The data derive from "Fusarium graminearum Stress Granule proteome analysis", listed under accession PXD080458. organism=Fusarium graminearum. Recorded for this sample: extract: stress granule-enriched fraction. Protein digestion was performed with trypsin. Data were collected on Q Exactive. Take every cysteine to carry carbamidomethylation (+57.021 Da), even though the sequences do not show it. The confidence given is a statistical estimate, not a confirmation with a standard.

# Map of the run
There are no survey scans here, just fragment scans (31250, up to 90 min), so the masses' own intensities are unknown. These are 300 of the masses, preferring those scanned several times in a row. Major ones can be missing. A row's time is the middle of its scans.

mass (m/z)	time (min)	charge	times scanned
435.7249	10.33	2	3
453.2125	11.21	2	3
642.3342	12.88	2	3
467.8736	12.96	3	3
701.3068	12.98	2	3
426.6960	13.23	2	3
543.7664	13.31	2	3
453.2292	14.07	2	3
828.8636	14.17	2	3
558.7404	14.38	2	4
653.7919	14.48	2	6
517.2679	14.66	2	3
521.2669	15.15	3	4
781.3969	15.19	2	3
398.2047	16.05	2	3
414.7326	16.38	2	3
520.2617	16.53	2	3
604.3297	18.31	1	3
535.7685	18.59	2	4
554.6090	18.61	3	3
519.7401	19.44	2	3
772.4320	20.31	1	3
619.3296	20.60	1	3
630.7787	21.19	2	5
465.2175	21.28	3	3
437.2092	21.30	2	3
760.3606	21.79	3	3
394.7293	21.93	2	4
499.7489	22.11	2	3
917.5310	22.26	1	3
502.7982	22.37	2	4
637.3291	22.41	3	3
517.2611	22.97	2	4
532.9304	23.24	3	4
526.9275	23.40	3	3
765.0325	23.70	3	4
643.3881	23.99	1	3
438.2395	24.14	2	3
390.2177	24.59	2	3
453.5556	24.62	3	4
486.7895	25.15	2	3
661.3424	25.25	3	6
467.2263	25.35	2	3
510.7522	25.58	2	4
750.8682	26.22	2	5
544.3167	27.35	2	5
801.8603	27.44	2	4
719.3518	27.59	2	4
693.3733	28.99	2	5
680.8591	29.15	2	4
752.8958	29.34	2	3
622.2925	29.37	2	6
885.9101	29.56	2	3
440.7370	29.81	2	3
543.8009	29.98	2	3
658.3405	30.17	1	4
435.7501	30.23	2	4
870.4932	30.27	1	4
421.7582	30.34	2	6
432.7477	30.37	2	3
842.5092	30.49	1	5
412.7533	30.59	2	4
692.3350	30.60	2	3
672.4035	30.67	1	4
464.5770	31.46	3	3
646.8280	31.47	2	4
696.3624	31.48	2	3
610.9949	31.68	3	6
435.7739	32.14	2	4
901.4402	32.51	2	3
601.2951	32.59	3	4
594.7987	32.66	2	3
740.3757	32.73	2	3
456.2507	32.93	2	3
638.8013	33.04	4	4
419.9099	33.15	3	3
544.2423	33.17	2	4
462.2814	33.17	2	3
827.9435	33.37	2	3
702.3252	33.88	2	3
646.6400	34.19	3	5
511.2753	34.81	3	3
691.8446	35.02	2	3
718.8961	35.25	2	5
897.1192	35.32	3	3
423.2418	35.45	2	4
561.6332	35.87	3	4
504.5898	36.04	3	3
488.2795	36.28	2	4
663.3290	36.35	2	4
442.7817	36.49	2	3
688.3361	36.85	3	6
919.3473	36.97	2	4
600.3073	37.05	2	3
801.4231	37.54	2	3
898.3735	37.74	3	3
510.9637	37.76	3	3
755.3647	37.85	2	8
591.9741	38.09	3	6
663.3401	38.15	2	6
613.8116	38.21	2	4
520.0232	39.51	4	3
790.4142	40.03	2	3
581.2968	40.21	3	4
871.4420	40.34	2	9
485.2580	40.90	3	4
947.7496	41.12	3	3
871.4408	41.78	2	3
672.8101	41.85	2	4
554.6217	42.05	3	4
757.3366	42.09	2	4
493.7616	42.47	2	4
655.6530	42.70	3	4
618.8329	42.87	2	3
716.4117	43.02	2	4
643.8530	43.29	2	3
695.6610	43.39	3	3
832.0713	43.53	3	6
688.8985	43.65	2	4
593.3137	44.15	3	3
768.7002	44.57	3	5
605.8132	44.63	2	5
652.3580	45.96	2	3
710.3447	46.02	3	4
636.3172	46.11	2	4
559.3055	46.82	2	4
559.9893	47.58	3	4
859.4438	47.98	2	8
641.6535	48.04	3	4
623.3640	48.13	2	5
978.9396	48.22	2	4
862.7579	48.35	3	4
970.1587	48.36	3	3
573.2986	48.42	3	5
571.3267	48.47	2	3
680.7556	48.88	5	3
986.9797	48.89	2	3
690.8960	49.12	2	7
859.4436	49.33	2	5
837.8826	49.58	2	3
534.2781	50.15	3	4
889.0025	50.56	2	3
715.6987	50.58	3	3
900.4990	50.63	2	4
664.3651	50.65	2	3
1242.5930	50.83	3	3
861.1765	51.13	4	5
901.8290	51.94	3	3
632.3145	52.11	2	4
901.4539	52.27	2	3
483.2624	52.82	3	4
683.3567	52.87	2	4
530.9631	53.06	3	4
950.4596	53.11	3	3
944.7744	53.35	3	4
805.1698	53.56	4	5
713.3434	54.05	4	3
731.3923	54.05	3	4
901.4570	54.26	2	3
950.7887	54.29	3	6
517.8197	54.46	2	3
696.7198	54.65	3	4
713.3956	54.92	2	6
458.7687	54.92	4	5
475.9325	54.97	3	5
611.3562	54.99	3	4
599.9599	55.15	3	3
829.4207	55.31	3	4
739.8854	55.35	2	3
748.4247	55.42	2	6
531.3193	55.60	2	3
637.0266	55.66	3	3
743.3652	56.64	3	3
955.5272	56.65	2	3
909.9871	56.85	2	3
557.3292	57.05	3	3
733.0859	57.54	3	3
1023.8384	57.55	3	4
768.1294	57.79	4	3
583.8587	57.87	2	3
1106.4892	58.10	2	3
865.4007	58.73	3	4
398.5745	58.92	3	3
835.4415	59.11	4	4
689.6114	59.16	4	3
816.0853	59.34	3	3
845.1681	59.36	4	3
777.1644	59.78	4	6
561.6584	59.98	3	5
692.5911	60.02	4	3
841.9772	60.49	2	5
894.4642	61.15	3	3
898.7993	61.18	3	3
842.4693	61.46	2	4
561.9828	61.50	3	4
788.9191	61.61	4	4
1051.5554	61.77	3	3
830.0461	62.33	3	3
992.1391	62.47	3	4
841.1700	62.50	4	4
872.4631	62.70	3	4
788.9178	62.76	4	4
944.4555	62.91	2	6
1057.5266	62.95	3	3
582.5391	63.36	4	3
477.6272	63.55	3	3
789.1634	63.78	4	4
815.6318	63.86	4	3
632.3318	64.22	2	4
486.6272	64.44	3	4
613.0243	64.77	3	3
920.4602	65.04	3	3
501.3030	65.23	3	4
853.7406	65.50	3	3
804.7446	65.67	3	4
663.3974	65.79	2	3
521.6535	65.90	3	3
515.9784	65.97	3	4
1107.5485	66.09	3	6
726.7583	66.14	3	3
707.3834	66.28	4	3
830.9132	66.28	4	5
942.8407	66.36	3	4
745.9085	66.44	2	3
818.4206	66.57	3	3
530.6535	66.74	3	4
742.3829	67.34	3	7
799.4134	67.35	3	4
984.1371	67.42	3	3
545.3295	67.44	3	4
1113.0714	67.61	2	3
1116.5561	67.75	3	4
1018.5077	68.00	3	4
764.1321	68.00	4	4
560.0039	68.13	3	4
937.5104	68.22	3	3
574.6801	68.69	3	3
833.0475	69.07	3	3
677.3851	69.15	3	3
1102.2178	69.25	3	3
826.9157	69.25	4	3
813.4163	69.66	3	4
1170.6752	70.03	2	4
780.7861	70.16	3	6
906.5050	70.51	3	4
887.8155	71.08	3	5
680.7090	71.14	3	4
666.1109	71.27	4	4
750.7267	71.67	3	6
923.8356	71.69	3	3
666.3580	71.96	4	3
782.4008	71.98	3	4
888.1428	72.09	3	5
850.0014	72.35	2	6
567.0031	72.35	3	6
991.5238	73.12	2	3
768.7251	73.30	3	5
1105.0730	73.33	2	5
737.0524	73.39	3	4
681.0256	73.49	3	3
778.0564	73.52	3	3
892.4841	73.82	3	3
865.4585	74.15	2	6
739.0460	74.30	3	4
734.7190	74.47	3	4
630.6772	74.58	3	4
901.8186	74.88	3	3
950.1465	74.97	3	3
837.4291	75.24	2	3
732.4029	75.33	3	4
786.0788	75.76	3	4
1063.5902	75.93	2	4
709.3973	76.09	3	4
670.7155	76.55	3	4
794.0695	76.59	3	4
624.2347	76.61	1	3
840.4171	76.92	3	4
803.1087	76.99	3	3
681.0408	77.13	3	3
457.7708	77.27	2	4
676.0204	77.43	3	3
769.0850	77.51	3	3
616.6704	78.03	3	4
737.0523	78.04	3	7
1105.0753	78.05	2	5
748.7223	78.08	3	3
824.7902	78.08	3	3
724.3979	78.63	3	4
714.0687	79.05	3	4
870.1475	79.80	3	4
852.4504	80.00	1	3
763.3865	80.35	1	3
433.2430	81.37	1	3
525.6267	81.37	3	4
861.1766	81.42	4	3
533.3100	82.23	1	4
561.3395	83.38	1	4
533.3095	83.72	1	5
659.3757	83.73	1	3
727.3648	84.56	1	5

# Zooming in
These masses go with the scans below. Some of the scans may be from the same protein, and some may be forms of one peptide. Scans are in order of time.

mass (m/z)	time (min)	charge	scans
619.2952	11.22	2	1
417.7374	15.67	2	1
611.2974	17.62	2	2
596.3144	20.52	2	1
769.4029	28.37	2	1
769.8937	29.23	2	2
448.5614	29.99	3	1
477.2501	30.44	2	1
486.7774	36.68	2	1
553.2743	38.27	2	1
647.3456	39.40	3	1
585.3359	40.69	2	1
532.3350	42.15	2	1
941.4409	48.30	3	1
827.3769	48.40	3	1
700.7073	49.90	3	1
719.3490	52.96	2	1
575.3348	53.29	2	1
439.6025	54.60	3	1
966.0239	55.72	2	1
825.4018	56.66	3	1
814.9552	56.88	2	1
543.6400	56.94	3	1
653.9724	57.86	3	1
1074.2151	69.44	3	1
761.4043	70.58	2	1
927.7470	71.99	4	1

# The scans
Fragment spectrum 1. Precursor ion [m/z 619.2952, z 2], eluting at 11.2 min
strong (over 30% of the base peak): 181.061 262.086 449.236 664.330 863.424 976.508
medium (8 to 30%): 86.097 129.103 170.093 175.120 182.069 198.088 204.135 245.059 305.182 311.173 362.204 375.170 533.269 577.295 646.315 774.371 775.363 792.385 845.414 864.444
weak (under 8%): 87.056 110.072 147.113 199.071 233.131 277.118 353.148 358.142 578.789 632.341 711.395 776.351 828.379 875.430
Best candidate: NM(ox)LAQSQSGTGK
Conf.: 0.99
Assigned peaks: immonium L/I at 86.097, a1 at 87.056, y1-H2O at 129.103, y1 at 147.113, b2-CH4SO at 198.088, y2 at 204.135, b2-NH3 at 245.059, b2 at 262.086, y3 at 305.182, b3-CH4SO at 311.173, b3-NH3 at 358.142, y4 at 362.204, b3 at 375.170, y5 at 449.236, y6 at 577.295, y7-H2O at 646.315, y7 at 664.330, y8-H2O at 774.371, y8-NH3 at 775.363, y8 at 792.385, y9-H2O at 845.414, y9 at 863.424, y10 at 976.508

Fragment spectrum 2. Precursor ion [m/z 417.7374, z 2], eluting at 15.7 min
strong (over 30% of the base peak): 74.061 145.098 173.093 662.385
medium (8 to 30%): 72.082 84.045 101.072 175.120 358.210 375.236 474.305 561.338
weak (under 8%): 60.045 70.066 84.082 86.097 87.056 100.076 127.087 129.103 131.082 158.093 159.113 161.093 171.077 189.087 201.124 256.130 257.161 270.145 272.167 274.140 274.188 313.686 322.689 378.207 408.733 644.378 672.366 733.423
Best candidate: TATSVTVR
Conf.: 0.99
Assigned peaks: immonium S at 60.045, immonium V at 72.082, a1 at 74.061, a2 at 145.098, y1-NH3 at 158.093, int(TS-CO) at 161.093, int(TS-H2O) at 171.077, b2 at 173.093, y1 at 175.120, int(TS) at 189.087, int(VT) at 201.124, b3-H2O at 256.130, y2-NH3 at 257.161, y5-H2O²⁺ at 272.167, b3 at 274.140, y2 at 274.188, y6-H2O²⁺ at 322.689, y3-NH3 at 358.210, y3 at 375.236, precursor-H2O²⁺ at 408.733, y4 at 474.305, y5 at 561.338, y6-H2O at 644.378, y6 at 662.385, y7 at 733.423

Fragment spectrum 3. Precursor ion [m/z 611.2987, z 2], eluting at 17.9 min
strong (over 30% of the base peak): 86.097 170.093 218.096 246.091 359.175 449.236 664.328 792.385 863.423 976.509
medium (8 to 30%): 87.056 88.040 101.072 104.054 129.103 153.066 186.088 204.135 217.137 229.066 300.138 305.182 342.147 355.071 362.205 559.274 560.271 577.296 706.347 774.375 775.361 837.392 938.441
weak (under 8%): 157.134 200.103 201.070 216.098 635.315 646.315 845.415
Against scan 1, this peptide measures about 15.99 Da lighter. Shared peaks include that scan's y3, y4, y5, y6, y7, y8, y9 and y10. Moved by the same mass: scan 1's b2 to 246.091, b3 to 359.175.
Best candidate: NMLAQSQSGTGK
Conf.: 0.99
Assigned peaks: immonium L/I at 86.097, a1 at 87.056, immonium Q at 101.072, immonium M at 104.054, y1-H2O at 129.103, int(AQ) at 200.103, y2 at 204.135, int(QS) at 216.098, a2 at 218.096, b2-NH3 at 229.066, b2 at 246.091, y3 at 305.182, b3-NH3 at 342.147, b3 at 359.175, y4 at 362.205, y5 at 449.236, y6-NH3 at 560.271, y6 at 577.296, y7-H2O at 646.315, y7 at 664.328, y8-H2O at 774.375, y8-NH3 at 775.361, y8 at 792.385, y9-H2O at 845.415, y9 at 863.423, y10 at 976.509

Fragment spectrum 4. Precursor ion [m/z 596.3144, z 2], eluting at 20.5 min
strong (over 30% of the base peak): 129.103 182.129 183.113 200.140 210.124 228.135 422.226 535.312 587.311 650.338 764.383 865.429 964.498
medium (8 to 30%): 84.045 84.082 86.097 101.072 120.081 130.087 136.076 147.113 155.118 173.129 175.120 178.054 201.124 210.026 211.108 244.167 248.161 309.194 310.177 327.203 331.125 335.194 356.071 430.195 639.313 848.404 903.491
Best candidate: QVVTNDISSTK
Conf.: 0.99
Assigned peaks: immonium Q-NH3 at 84.045, immonium K-NH3 at 84.082, immonium L/I at 86.097, a1 at 101.072, y1-H2O at 129.103, y1-NH3 at 130.087, y1 at 147.113, int(VT-CO) at 173.129, int(VT-H2O) at 183.113, a2 at 200.140, int(VT) at 201.124, b2-H2O at 210.124, b2-NH3 at 211.108, b2 at 228.135, y2 at 248.161, b3-H2O at 309.194, b3-NH3 at 310.177, b3 at 327.203, int(TND) at 331.125, y3 at 335.194, y4 at 422.226, int(VTND) at 430.195, y5 at 535.312, precursor-H2O²⁺ at 587.311, b6-H2O at 639.313, y6 at 650.338, y7 at 764.383, y8-NH3 at 848.404, y8 at 865.429, y9 at 964.498

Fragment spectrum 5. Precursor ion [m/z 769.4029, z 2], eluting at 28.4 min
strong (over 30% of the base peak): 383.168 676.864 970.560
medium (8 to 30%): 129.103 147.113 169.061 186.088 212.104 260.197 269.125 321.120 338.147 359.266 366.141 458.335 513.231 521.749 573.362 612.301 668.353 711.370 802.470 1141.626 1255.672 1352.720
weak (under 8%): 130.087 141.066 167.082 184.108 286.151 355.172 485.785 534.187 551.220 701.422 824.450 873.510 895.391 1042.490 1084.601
Best candidate: ANPNGNPATQDVVIK
Conf.: 0.99
Assigned peaks: y1-H2O at 129.103, y1-NH3 at 130.087, y1 at 147.113, b2-NH3 at 169.061, int(NP-CO) at 184.108, b2 at 186.088, int(NP) at 212.104, y2 at 260.197, int(PNG) at 269.125, y3 at 359.266, int(NPNG) at 383.168, y4 at 458.335, y9²⁺ at 485.785, int(PATQD) at 513.231, b6-NH3 at 551.220, y5 at 573.362, int(PATQDV) at 612.301, y13-NH3²⁺ at 668.353, y13²⁺ at 676.864, y6 at 701.422, y7 at 802.470, y8 at 873.510, y9 at 970.560, y10 at 1084.601, y11 at 1141.626, y12 at 1255.672, y13 at 1352.720

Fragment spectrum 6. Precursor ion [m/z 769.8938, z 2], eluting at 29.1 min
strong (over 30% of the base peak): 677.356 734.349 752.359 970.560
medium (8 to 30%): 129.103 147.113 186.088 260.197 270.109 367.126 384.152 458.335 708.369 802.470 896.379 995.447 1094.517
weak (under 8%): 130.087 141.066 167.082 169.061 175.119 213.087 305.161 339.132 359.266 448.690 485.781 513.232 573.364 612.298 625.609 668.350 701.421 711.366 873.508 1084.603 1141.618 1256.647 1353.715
Compared with scan 5, the neutral mass is about 0.98 Da heavier. The peaks in common include scan 5's y5, y6, y7, y8, y9, y9²⁺, y10 and y11. Shifted by that mass, divided by the ion's charge: that scan's y12 to 1256.647, y13 to 1353.715, y13²⁺ to 677.356.
Best candidate: ANPN(deam)GNPATQDVVIK
Conf.: 0.99
Assigned peaks: y1-H2O at 129.103, y1-NH3 at 130.087, y1 at 147.113, b2-NH3 at 169.061, b2 at 186.088, int(PN(deam)) at 213.087, y2 at 260.197, int(PN(deam)G) at 270.109, y3 at 359.266, int(NPN(deam)G) at 384.152, y4 at 458.335, y9²⁺ at 485.781, int(PATQD) at 513.232, y5 at 573.364, int(PATQDV) at 612.298, y13-H2O²⁺ at 668.350, y13²⁺ at 677.356, y6 at 701.421, y7 at 802.470, y8 at 873.508, y9 at 970.560, y10 at 1084.603, y11 at 1141.618, y12 at 1256.647, y13 at 1353.715

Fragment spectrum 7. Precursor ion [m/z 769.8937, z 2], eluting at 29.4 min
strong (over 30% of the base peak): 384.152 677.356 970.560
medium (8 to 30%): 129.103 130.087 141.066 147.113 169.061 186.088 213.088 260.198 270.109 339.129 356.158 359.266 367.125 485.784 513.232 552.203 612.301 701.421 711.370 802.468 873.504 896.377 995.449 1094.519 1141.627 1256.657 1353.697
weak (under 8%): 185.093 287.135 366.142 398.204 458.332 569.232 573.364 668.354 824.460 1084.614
Same precursor as scan 6 and at about the same time. The peaks in common include that scan's y8, y9, y9²⁺, y10, y11, y12, y13 and y13²⁺.
Best candidate: ANPN(deam)GNPATQDVVIK
Conf.: 0.99
Assigned peaks: y1-H2O at 129.103, y1-NH3 at 130.087, y1 at 147.113, b2-NH3 at 169.061, int(PN(deam)-CO) at 185.093, b2 at 186.088, int(PN(deam)) at 213.088, y2 at 260.198, int(PN(deam)G) at 270.109, y3 at 359.266, int(NPN(deam)G) at 384.152, int(PATQ) at 398.204, y4 at 458.332, y9²⁺ at 485.784, int(PATQD) at 513.232, b6-NH3 at 552.203, b6 at 569.232, y5 at 573.364, int(PATQDV) at 612.301, y13-H2O²⁺ at 668.354, y13²⁺ at 677.356, y6 at 701.421, y7 at 802.468, y8 at 873.504, y9 at 970.560, y10 at 1084.614, y11 at 1141.627, y12 at 1256.657, y13 at 1353.697

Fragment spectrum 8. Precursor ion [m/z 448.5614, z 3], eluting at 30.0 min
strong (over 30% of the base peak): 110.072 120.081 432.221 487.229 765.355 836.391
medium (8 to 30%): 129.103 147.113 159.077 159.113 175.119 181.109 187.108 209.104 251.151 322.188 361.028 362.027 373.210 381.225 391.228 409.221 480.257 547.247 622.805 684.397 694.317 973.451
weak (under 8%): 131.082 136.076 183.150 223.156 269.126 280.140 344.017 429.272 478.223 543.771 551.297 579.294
Best candidate: VSALHAAFDGAER
Conf.: 0.99
Assigned peaks: immonium H at 110.072, immonium F at 120.081, int(SA-CO) at 131.082, int(SA) at 159.077, a2 at 159.113, y1 at 175.119, int(HA-CO) at 181.109, b2 at 187.108, int(HA) at 209.104, int(LH-CO) at 223.156, int(LH) at 251.151, int(HAA) at 280.140, int(ALH) at 322.188, int(SALH) at 409.221, y4 at 432.221, y9-H2O²⁺ at 478.223, y9²⁺ at 487.229, y10²⁺ at 543.771, y5 at 547.247, y11²⁺ at 579.294, y12²⁺ at 622.805, y6 at 694.317, y7 at 765.355, y8 at 836.391, y9 at 973.451

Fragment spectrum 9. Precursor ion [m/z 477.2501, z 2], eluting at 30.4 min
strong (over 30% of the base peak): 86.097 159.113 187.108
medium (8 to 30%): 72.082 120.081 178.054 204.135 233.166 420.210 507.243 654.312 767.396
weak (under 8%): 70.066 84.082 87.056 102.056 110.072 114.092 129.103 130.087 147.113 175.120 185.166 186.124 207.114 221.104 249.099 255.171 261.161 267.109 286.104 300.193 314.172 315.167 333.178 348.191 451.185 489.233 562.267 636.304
Best candidate: SVLFSSEGK
Conf.: 0.99
Assigned peaks: immonium V at 72.082, immonium K-NH3 at 84.082, immonium L/I at 86.097, immonium E at 102.056, immonium F at 120.081, y1-H2O at 129.103, y1-NH3 at 130.087, y1 at 147.113, a2 at 159.113, y2-H2O at 186.124, b2 at 187.108, y2 at 204.135, int(LF-CO) at 233.166, int(LF) at 261.161, b3 at 300.193, y3-H2O at 315.167, y3 at 333.178, int(LFS) at 348.191, y4 at 420.210, int(FSSE) at 451.185, y5-H2O at 489.233, y5 at 507.243, y6-H2O at 636.304, y6 at 654.312, y7 at 767.396

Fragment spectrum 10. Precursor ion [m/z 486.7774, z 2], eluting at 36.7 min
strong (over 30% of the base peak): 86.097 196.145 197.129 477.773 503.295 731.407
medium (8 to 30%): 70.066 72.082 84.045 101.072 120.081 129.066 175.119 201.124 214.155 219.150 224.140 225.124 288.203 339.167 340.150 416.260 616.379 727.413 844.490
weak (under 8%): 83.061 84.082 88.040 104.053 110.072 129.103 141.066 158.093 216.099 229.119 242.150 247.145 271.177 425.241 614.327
Best candidate: QLDISQLR
Conf.: 0.99
Assigned peaks: immonium Q-NH3 at 84.045, immonium L/I at 86.097, immonium D at 88.040, a1 at 101.072, y1-NH3 at 158.093, y1 at 175.119, int(IS) at 201.124, a2 at 214.155, int(SQ) at 216.099, b2-H2O at 224.140, b2-NH3 at 225.124, int(LD) at 229.119, b2 at 242.150, y2-NH3 at 271.177, y2 at 288.203, b3-H2O at 339.167, b3-NH3 at 340.150, y3 at 416.260, precursor-H2O²⁺ at 477.773, y4 at 503.295, y5 at 616.379, y6 at 731.407, y7 at 844.490

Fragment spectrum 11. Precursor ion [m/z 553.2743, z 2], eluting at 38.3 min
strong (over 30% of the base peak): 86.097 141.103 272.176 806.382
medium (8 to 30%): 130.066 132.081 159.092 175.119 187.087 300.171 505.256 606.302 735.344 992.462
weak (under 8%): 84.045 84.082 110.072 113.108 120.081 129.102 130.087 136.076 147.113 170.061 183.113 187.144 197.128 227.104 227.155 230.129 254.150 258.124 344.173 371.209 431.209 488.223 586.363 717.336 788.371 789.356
Best candidate: IWAETGSWR
Conf.: 0.99
Assigned peaks: immonium E-H2O at 84.045, immonium L/I at 86.097, immonium W at 159.092, y1 at 175.119, int(WA-CO) at 230.129, int(WA) at 258.124, a2 at 272.176, b2 at 300.171, y2-NH3 at 344.173, b3 at 371.209, y3-NH3 at 431.209, y4-NH3 at 488.223, y4 at 505.256, y5 at 606.302, y6-H2O at 717.336, y6 at 735.344, y7-H2O at 788.371, y7-NH3 at 789.356, y7 at 806.382, y8 at 992.462

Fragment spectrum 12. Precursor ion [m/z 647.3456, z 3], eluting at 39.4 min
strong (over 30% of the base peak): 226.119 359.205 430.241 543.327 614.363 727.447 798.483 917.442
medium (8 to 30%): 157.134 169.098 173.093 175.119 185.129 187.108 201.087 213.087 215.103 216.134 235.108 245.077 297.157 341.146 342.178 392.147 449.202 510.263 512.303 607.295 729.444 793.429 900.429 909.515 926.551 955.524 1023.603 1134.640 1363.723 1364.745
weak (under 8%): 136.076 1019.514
Best candidate: VDFSKPDQPQALALAPSR
Conf.: 0.99
Assigned peaks: int(AL-CO) at 157.134, int(AP) at 169.098, y1 at 175.119, int(AL) at 185.129, a2 at 187.108, int(PD) at 213.087, b2 at 215.103, int(SK) at 216.134, int(QP) at 226.119, int(FS) at 235.108, int(PQA) at 297.157, int(PDQ) at 341.146, y3-NH3 at 342.178, y3 at 359.205, y4 at 430.241, b4 at 449.202, y10²⁺ at 512.303, y5 at 543.327, b11²⁺ at 607.295, y6 at 614.363, y7 at 727.447, y8 at 798.483, y9-NH3 at 909.515, b8 at 917.442, y9 at 926.551, y10 at 1023.603, y11-NH3 at 1134.640, y13 at 1363.723

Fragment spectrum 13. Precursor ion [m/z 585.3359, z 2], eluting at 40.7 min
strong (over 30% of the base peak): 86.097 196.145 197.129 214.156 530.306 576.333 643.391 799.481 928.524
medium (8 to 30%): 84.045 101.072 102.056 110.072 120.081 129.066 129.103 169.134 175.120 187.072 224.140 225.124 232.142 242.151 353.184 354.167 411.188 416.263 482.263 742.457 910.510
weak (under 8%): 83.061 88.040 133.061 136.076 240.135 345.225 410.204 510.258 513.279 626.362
Best candidate: QIEGVINAIGR
Conf.: 0.99
Assigned peaks: immonium E-H2O at 84.045, immonium L/I at 86.097, a1 at 101.072, immonium E at 102.056, y1 at 175.120, int(EG) at 187.072, a2 at 214.156, b2-H2O at 224.140, b2-NH3 at 225.124, y2 at 232.142, b2 at 242.151, y3 at 345.225, b3-H2O at 353.184, b3-NH3 at 354.167, b4-H2O at 410.204, b4-NH3 at 411.188, y4 at 416.263, b5-NH3 at 510.258, y5-NH3 at 513.279, y5 at 530.306, precursor-H2O²⁺ at 576.333, y6-NH3 at 626.362, y6 at 643.391, y7 at 742.457, y8 at 799.481, y9-H2O at 910.510, y9 at 928.524

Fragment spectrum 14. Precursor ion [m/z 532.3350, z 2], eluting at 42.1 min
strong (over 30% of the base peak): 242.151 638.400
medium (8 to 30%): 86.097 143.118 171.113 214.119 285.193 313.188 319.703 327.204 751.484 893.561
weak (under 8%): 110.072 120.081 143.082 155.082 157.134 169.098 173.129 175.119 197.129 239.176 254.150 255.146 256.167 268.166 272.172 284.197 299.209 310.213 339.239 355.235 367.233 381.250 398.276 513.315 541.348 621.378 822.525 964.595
Best candidate: VAAAIPGVLPR
Conf.: 0.99
Assigned peaks: immonium L/I at 86.097, int(AA) at 143.082, a2 at 143.118, int(PG) at 155.082, b2 at 171.113, y1 at 175.119, int(AAA) at 214.119, b3 at 242.151, int(PGV) at 254.150, y2-NH3 at 255.146, int(AAI) at 256.167, int(IPG) at 268.166, y2 at 272.172, a4 at 285.193, int(VLP) at 310.213, b4 at 313.188, y6²⁺ at 319.703, int(AAAI) at 327.204, int(IPGV) at 367.233, y5 at 541.348, y6-NH3 at 621.378, y6 at 638.400, y7 at 751.484, y8 at 822.525, y9 at 893.561, y10 at 964.595

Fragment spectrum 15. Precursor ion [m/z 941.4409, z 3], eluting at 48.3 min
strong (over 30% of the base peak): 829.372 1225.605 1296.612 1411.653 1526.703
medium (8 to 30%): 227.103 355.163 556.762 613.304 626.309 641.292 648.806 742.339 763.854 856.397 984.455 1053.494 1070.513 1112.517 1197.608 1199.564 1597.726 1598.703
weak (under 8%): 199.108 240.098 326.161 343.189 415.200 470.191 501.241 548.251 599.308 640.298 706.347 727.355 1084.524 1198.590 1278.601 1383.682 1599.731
Best candidate: WRGPETEQQLWDPEQLSTSTYDR
Conf.: 0.99
Assigned peaks: int(PE-CO) at 199.108, int(PE) at 227.103, b2-NH3 at 326.161, b2 at 343.189, int(PEQ) at 355.163, int(LWD) at 415.200, int(DPEQ) at 470.191, b9-NH3²⁺ at 548.251, b9²⁺ at 556.762, b10²⁺ at 613.304, b5 at 626.309, y11-NH3²⁺ at 640.298, y5 at 641.292, y11²⁺ at 648.806, b11²⁺ at 706.347, b6 at 727.355, y6 at 742.339, b12²⁺ at 763.854, y7 at 829.372, b7 at 856.397, b8 at 984.455, y9-NH3 at 1053.494, y9 at 1070.513, a9 at 1084.524, b9 at 1112.517, a10 at 1197.608, y10 at 1199.564, b10 at 1225.605, y11-H2O at 1278.601, y11 at 1296.612, precursor²⁺ at 1411.653, b12 at 1526.703, y13 at 1597.726

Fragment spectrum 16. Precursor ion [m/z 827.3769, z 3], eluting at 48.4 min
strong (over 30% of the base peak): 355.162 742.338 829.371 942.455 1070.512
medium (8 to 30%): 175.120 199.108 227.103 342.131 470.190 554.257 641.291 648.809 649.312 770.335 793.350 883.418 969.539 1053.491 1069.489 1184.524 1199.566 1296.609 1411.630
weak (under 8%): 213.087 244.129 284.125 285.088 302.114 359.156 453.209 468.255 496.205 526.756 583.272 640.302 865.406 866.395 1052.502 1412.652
Relative to scan 15, the neutral mass is about 342.19 Da lighter. The peaks in common include that scan's y5, y6, y7, y9, y10, y11 and y11²⁺. Shifted by that mass: scan 15's b5 to 284.125 (b3 here), b9 to 770.335 (b7 here), b10 to 883.418 (b8 here), b12 to 1184.524 (b10 here).
Best candidate: GPETEQQLWDPEQLSTSTYDR
Conf.: 0.99
Assigned peaks: y1 at 175.120, int(PE-CO) at 199.108, int(DP) at 213.087, int(PE) at 227.103, b3 at 284.125, int(WD) at 302.114, int(DPE) at 342.131, int(PEQ) at 355.162, int(TEQ) at 359.156, y3 at 453.209, int(DPEQ) at 470.190, b5-H2O at 496.205, y9-H2O²⁺ at 526.756, y4 at 554.257, y5 at 641.291, y11²⁺ at 648.809, y11²⁺ isotope at 649.312, y6 at 742.338, b7 at 770.335, y7 at 829.371, b8-H2O at 865.406, b8-NH3 at 866.395, b8 at 883.418, y8 at 942.455, y9-H2O at 1052.502, y9-NH3 at 1053.491, b9 at 1069.489, y9 at 1070.512, b10 at 1184.524, y10 at 1199.566, y11 at 1296.609, y12 at 1411.630

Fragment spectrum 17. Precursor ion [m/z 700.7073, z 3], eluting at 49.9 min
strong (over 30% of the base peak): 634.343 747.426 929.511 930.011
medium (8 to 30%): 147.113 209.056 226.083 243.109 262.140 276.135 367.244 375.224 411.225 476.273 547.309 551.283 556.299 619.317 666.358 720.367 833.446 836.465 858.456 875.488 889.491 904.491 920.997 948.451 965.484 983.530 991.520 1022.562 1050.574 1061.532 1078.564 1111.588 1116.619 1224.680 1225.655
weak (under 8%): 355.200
Best candidate: NQPLRPSDGLFQISATIDK
Conf.: 0.99
Assigned peaks: y1 at 147.113, b2-NH3 at 226.083, b2 at 243.109, y2 at 262.140, int(FQ) at 276.135, int(PLR) at 367.244, y3 at 375.224, y4 at 476.273, y5 at 547.309, y6 at 634.343, int(PLRPSD) at 666.358, y7 at 747.426, y8-NH3 at 858.456, y8 at 875.488, y17-NH3²⁺ at 920.997, y17²⁺ at 929.511, y17²⁺ isotope at 930.011, b9-NH3 at 948.451, b9 at 965.484, y9 at 1022.562, a10 at 1050.574, b10-NH3 at 1061.532, b10 at 1078.564

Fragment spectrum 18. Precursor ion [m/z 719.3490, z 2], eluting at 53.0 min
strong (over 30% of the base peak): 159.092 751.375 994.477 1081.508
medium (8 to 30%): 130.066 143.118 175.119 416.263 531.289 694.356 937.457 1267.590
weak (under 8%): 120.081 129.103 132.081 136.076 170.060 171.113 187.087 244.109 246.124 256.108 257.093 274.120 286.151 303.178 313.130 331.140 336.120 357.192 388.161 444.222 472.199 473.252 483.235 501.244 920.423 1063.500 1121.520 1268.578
Best candidate: GIWSGWGYDIQR
Conf.: 0.99
Assigned peaks: immonium Y at 136.076, a2 at 143.118, immonium W at 159.092, b2 at 171.113, y1 at 175.119, int(GW) at 244.109, int(WS-CO) at 246.124, int(WS-H2O) at 256.108, int(WS) at 274.120, y2-NH3 at 286.151, y2 at 303.178, int(WSG-H2O) at 313.130, int(WSG) at 331.140, int(GYD) at 336.120, b3 at 357.192, int(SGWG) at 388.161, y3 at 416.263, b4 at 444.222, a5 at 473.252, b5-H2O at 483.235, b5 at 501.244, y4 at 531.289, y5 at 694.356, y6 at 751.375, y7-NH3 at 920.423, y7 at 937.457, y8 at 994.477, y9-H2O at 1063.500, y9 at 1081.508, y10 at 1267.590

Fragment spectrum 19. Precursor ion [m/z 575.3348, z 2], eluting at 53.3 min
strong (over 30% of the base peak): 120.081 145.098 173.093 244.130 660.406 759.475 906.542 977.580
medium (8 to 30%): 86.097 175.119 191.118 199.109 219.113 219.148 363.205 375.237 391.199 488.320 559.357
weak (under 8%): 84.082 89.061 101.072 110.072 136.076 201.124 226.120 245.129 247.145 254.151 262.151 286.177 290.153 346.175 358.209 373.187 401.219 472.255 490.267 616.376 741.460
Best candidate: TAAFVTAILSR
Conf.: 0.99
Assigned peaks: immonium L/I at 86.097, immonium F at 120.081, a2 at 145.098, b2 at 173.093, y1 at 175.119, int(AF-CO) at 191.118, int(VT) at 201.124, int(AF) at 219.113, int(FV-CO) at 219.148, b3-H2O at 226.120, b3 at 244.130, int(FV) at 247.145, y2 at 262.151, int(TAI) at 286.177, int(AAF) at 290.153, y3-NH3 at 358.209, a4 at 363.205, b4-H2O at 373.187, y3 at 375.237, b4 at 391.199, b5-H2O at 472.255, y4 at 488.320, b5 at 490.267, y5 at 559.357, y6 at 660.406, y7-H2O at 741.460, y7 at 759.475, y8 at 906.542, y9 at 977.580

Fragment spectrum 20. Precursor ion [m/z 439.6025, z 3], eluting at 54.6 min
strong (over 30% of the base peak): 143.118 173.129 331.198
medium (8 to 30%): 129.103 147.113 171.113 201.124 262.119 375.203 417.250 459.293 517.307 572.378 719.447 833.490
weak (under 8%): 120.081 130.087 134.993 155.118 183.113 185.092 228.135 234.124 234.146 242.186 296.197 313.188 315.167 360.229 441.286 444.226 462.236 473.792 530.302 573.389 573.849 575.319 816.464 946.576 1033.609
Best candidate: GLLSLNFLKPSK
Conf.: 0.99
Assigned peaks: immonium F at 120.081, y1-H2O at 129.103, y1-NH3 at 130.087, a2 at 143.118, y1 at 147.113, b2 at 171.113, int(LS-CO) at 173.129, int(LS-H2O) at 183.113, int(PS) at 185.092, int(LS) at 201.124, int(LN) at 228.135, int(NF-CO) at 234.124, y2 at 234.146, int(LK) at 242.186, int(NF) at 262.119, y3-H2O at 313.188, int(SLN) at 315.167, y3 at 331.198, y6²⁺ at 360.229, int(LNF) at 375.203, y7²⁺ at 417.250, y4-H2O at 441.286, y4 at 459.293, int(SLNF) at 462.236, y8²⁺ at 473.792, y9²⁺ at 517.307, y5 at 572.378, y10²⁺ at 573.849, y6 at 719.447, y7-NH3 at 816.464, y7 at 833.490, y8 at 946.576, y9 at 1033.609

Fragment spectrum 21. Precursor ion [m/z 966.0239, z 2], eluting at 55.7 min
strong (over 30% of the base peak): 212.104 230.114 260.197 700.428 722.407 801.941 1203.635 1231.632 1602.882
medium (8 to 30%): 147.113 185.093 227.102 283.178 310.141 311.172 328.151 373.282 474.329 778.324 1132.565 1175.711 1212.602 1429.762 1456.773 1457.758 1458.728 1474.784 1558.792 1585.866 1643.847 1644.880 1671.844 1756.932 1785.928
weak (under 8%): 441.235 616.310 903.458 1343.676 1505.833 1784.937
Best candidate: no reliable match

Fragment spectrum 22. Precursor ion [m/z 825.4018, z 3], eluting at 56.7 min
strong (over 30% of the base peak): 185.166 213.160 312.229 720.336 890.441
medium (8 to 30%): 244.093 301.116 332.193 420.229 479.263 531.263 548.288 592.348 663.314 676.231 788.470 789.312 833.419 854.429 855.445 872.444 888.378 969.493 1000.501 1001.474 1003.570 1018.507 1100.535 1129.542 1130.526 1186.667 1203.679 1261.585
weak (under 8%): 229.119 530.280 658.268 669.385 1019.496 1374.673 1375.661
Best candidate: VLVLDEADNMLDQQGLGDQCLK
Conf.: 0.99
Assigned peaks: a2 at 185.166, b2 at 213.160, int(LD) at 229.119, int(DQ) at 244.093, int(ADN) at 301.116, b3 at 312.229, y3 at 420.229, y4-H2O at 530.280, y4-NH3 at 531.263, y4 at 548.288, y5 at 663.314, b6 at 669.385, y6 at 720.336, y7 at 833.419, b8 at 855.445, y8 at 890.441, b9 at 969.493, y9-H2O at 1000.501, y9-NH3 at 1001.474, y9 at 1018.507, b10 at 1100.535, y10-NH3 at 1129.542, y11 at 1261.585, y12 at 1374.673
Probable co-eluting peptide: VLATAEETGVQAVSLNTPVIFGAGK/3 at m/z 824.78, with y4 at 332.193, y5 at 479.263, y6 at 592.348, y8 at 788.470, b9 at 872.444, y12 at 1203.679

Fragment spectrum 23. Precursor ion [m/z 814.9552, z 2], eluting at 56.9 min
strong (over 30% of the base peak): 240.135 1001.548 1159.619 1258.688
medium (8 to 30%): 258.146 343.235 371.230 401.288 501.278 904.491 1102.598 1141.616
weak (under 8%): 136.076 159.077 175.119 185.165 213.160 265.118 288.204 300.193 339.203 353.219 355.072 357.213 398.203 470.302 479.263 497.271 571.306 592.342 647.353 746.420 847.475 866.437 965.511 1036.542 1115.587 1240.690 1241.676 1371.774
Best candidate: ASVIVGTPGTVMDIIR
Conf.: 0.99
Assigned peaks: b2 at 159.077, y1 at 175.119, int(VI-CO) at 185.165, int(VI) at 213.160, b3-H2O at 240.135, b3 at 258.146, y2 at 288.204, int(SVI) at 300.193, a4 at 343.235, b4-H2O at 353.219, b4 at 371.230, y3 at 401.288, b5 at 470.302, y9²⁺ at 501.278, y11-H2O²⁺ at 571.306, y5 at 647.353, y6 at 746.420, y7 at 847.475, y8 at 904.491, y9 at 1001.548, y10 at 1102.598, y11-H2O at 1141.616, y11 at 1159.619, y12 at 1258.688, y13 at 1371.774

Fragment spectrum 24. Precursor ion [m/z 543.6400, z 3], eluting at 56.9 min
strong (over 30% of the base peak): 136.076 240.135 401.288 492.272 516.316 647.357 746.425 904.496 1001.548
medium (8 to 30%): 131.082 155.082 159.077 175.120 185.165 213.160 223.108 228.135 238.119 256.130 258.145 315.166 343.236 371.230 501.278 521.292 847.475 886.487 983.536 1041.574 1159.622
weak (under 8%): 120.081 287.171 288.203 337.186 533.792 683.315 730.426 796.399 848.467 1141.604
The same neutral mass as scan 23, at another charge and at about the same time. The peaks in common include scan 23's y3, y5, y6, y7, y8, y9, y9²⁺ and y11.
Best candidate: ASVIVGTPGTVMDIIR
Conf.: 0.99
Assigned peaks: a2 at 131.082, int(PG) at 155.082, b2 at 159.077, y1 at 175.120, int(VI-CO) at 185.165, int(VI) at 213.160, int(GTP-H2O) at 238.119, b3-H2O at 240.135, int(GTP) at 256.130, b3 at 258.145, y2 at 288.203, a4 at 343.236, b4 at 371.230, y3 at 401.288, y9-H2O²⁺ at 492.272, y9²⁺ at 501.278, y4 at 516.316, y5 at 647.357, y6 at 746.425, y7 at 847.475, y8-H2O at 886.487, y8 at 904.496, y9-H2O at 983.536, y9 at 1001.548, y11-H2O at 1141.604, y11 at 1159.622

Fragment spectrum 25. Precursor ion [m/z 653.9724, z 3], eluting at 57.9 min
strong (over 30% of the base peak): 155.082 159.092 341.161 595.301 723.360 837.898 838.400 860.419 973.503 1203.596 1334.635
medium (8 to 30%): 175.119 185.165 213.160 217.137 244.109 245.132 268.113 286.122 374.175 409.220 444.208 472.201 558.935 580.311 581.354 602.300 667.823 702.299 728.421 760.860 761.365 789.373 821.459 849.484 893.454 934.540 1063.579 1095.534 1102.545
Best candidate: GPMPGWMTELHQWYAR
Conf.: 0.99
Assigned peaks: b2 at 155.082, immonium W at 159.092, y1 at 175.119, int(GW) at 244.109, b3-H2O at 268.113, b3 at 286.122, int(PGW) at 341.161, y3 at 409.220, int(MPGW) at 472.201, y13³⁺ at 558.935, y4 at 595.301, y9²⁺ at 602.300, y10²⁺ at 667.823, int(PGWMTE) at 702.299, y5 at 723.360, y11²⁺ at 760.860, y11²⁺ isotope at 761.365, y12²⁺ at 789.373, y13²⁺ at 837.898, y13²⁺ isotope at 838.400, y6 at 860.419, y7 at 973.503, y8 at 1102.545, y9 at 1203.596, y10 at 1334.635
Probable co-eluting peptide: MLEIGQLFQTK/2 at m/z 654.36, with b2 at 245.132, b3 at 374.175, y7 at 821.459, y8 at 934.540, y9 at 1063.579

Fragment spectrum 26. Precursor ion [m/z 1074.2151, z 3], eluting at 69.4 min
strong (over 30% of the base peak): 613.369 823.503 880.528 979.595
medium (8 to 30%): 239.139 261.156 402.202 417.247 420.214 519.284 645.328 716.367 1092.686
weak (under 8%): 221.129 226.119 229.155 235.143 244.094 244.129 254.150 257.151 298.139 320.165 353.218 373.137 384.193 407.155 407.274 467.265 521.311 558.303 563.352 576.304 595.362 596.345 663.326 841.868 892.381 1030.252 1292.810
Best candidate: none found

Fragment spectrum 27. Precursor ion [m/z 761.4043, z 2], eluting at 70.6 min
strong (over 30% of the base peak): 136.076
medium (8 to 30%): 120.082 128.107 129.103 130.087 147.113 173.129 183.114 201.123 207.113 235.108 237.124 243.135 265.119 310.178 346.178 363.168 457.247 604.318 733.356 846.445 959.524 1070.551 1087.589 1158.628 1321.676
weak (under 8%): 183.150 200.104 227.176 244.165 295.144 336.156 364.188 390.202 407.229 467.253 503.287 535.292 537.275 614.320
Best candidate: VTYAQLLEFFYK
Conf.: 0.99
Assigned peaks: immonium F at 120.082, y1-H2O at 129.103, y1-NH3 at 130.087, immonium Y at 136.076, y1 at 147.113, a2 at 173.129, b2-H2O at 183.114, int(AQ) at 200.104, b2 at 201.123, int(YA-CO) at 207.113, int(LL) at 227.176, int(YA) at 235.108, int(TY-CO) at 237.124, int(LE) at 243.135, int(TY) at 265.119, int(FF) at 295.144, y2 at 310.178, int(TYA) at 336.156, b3-H2O at 346.178, int(YAQ) at 363.168, b3 at 364.188, int(LEF) at 390.202, y3 at 457.247, int(LLEF) at 503.287, y8-H2O²⁺ at 535.292, int(LEFF) at 537.275, y4 at 604.318, y5 at 733.356, y6 at 846.445, y7 at 959.524, y8-NH3 at 1070.551, y8 at 1087.589, y9 at 1158.628, y10 at 1321.676

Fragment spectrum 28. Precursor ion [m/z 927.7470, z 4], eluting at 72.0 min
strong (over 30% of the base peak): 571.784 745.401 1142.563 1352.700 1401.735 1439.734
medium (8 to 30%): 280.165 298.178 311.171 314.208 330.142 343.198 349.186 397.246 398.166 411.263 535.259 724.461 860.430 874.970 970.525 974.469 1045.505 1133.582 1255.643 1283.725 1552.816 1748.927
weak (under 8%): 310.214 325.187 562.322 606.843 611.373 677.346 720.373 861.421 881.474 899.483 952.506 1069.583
Best candidate: TIVP(ox)GLLGTTTAAAYLASQNPVISPLPANDPIWSSR
Conf.: 0.30
Assigned peaks: int(ISP-H2O) at 280.165, int(ISP) at 298.178, int(PVI) at 310.214, int(NPV) at 311.171, b3 at 314.208, int(SQN) at 330.142, y3 at 349.186, int(P(ox)GLL) at 397.246, int(PAND) at 398.166, int(ISPL) at 411.263, y4 at 535.259, y10²⁺ at 571.784, y13²⁺ at 720.373, y6 at 745.401, y7 at 860.430, y16²⁺ at 874.970, y8 at 974.469, y9 at 1045.505, y10 at 1142.563, y11 at 1255.643, b14 at 1283.725, y12 at 1352.700, y13 at 1439.734, y14 at 1552.816, y16 at 1748.927

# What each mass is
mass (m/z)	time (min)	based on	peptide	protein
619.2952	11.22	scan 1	NM(ox)LAQSQSGTGK	DBP5
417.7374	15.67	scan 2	TATSVTVR	Uncharacterized protein (A0A8H3KPG5)
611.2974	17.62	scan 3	NMLAQSQSGTGK	DBP5
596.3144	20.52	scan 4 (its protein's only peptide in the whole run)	QVVTNDISSTK	Nicotinamide-nucleotide adenylyltransferase (A0A4E9DS55) (rests on one peptide)
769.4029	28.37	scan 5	ANPNGNPATQDVVIK	Uncharacterized protein (A0A8H3KPG5)
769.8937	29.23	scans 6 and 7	ANPN(deam)GNPATQDVVIK	Uncharacterized protein (A0A8H3KPG5)
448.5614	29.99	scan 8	VSALHAAFDGAER	DBP5
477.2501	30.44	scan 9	SVLFSSEGK	Uncharacterized protein (A0A8H3KPG5)
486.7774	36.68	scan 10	QLDISQLR	DBP5
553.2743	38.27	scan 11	IWAETGSWR	Uncharacterized protein (A0A8H3KPG5)
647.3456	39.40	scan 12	VDFSKPDQPQALALAPSR	DBP5
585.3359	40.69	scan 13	QIEGVINAIGR	DBP5
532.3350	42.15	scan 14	VAAAIPGVLPR	DBP5
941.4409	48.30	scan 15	WRGPETEQQLWDPEQLSTSTYDR	Uncharacterized protein (A0A8H3KPG5)
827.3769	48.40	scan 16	GPETEQQLWDPEQLSTSTYDR	Uncharacterized protein (A0A8H3KPG5)
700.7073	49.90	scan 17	NQPLRPSDGLFQISATIDK	Uncharacterized protein (A0A8H3KPG5)
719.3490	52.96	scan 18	GIWSGWGYDIQR	Uncharacterized protein (A0A8H3KPG5)
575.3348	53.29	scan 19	TAAFVTAILSR	DBP5
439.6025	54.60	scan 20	GLLSLNFLKPSK	DBP5
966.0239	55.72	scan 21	unlabelled	-
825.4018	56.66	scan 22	VLVLDEADNMLDQQGLGDQCLK	DBP5
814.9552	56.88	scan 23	ASVIVGTPGTVMDIIR	DBP5
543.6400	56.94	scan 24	ASVIVGTPGTVMDIIR	DBP5
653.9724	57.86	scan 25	GPMPGWMTELHQWYAR	Uncharacterized protein (A0A8H3KPG5)
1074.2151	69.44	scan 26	unlabelled	-
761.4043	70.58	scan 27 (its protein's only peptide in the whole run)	VTYAQLLEFFYK	peptide-methionine (S)-S-oxide reductase (A0A2H3HHX8) (rests on one peptide)
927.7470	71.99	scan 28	TIVP(ox)GLLGTTTAAAYLASQNPVISPLPANDPIWSSR (only a guess)	Uncharacterized protein (A0A8H3KPG5), if the peptide is right

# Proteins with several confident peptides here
- Scans 1, 3, 8, 10, 12, 13, 14, 19, 20, 22, 23 and 24: 10 peptides of ATP-dependent RNA helicase DBP5 (DBP5, Q4HY71, Gibberella zeae). These scans cover residues 89-100, 116-156, 161-171, 178-188, 194-209, 212-241 and 342-354 of its 488 residues.
- Scans 2, 5, 6, 7, 9, 11, 15, 16, 17, 18 and 25: 9 peptides of Uncharacterized protein (MDCFG202_LOCUS593044, A0A8H3KPG5, Gibberella zeae). These scans cover residues 50-64, 89-100, 107-129, 143-150, 157-175, 186-194 and 200-224 of its 227 residues. Scan 28 may belong here too.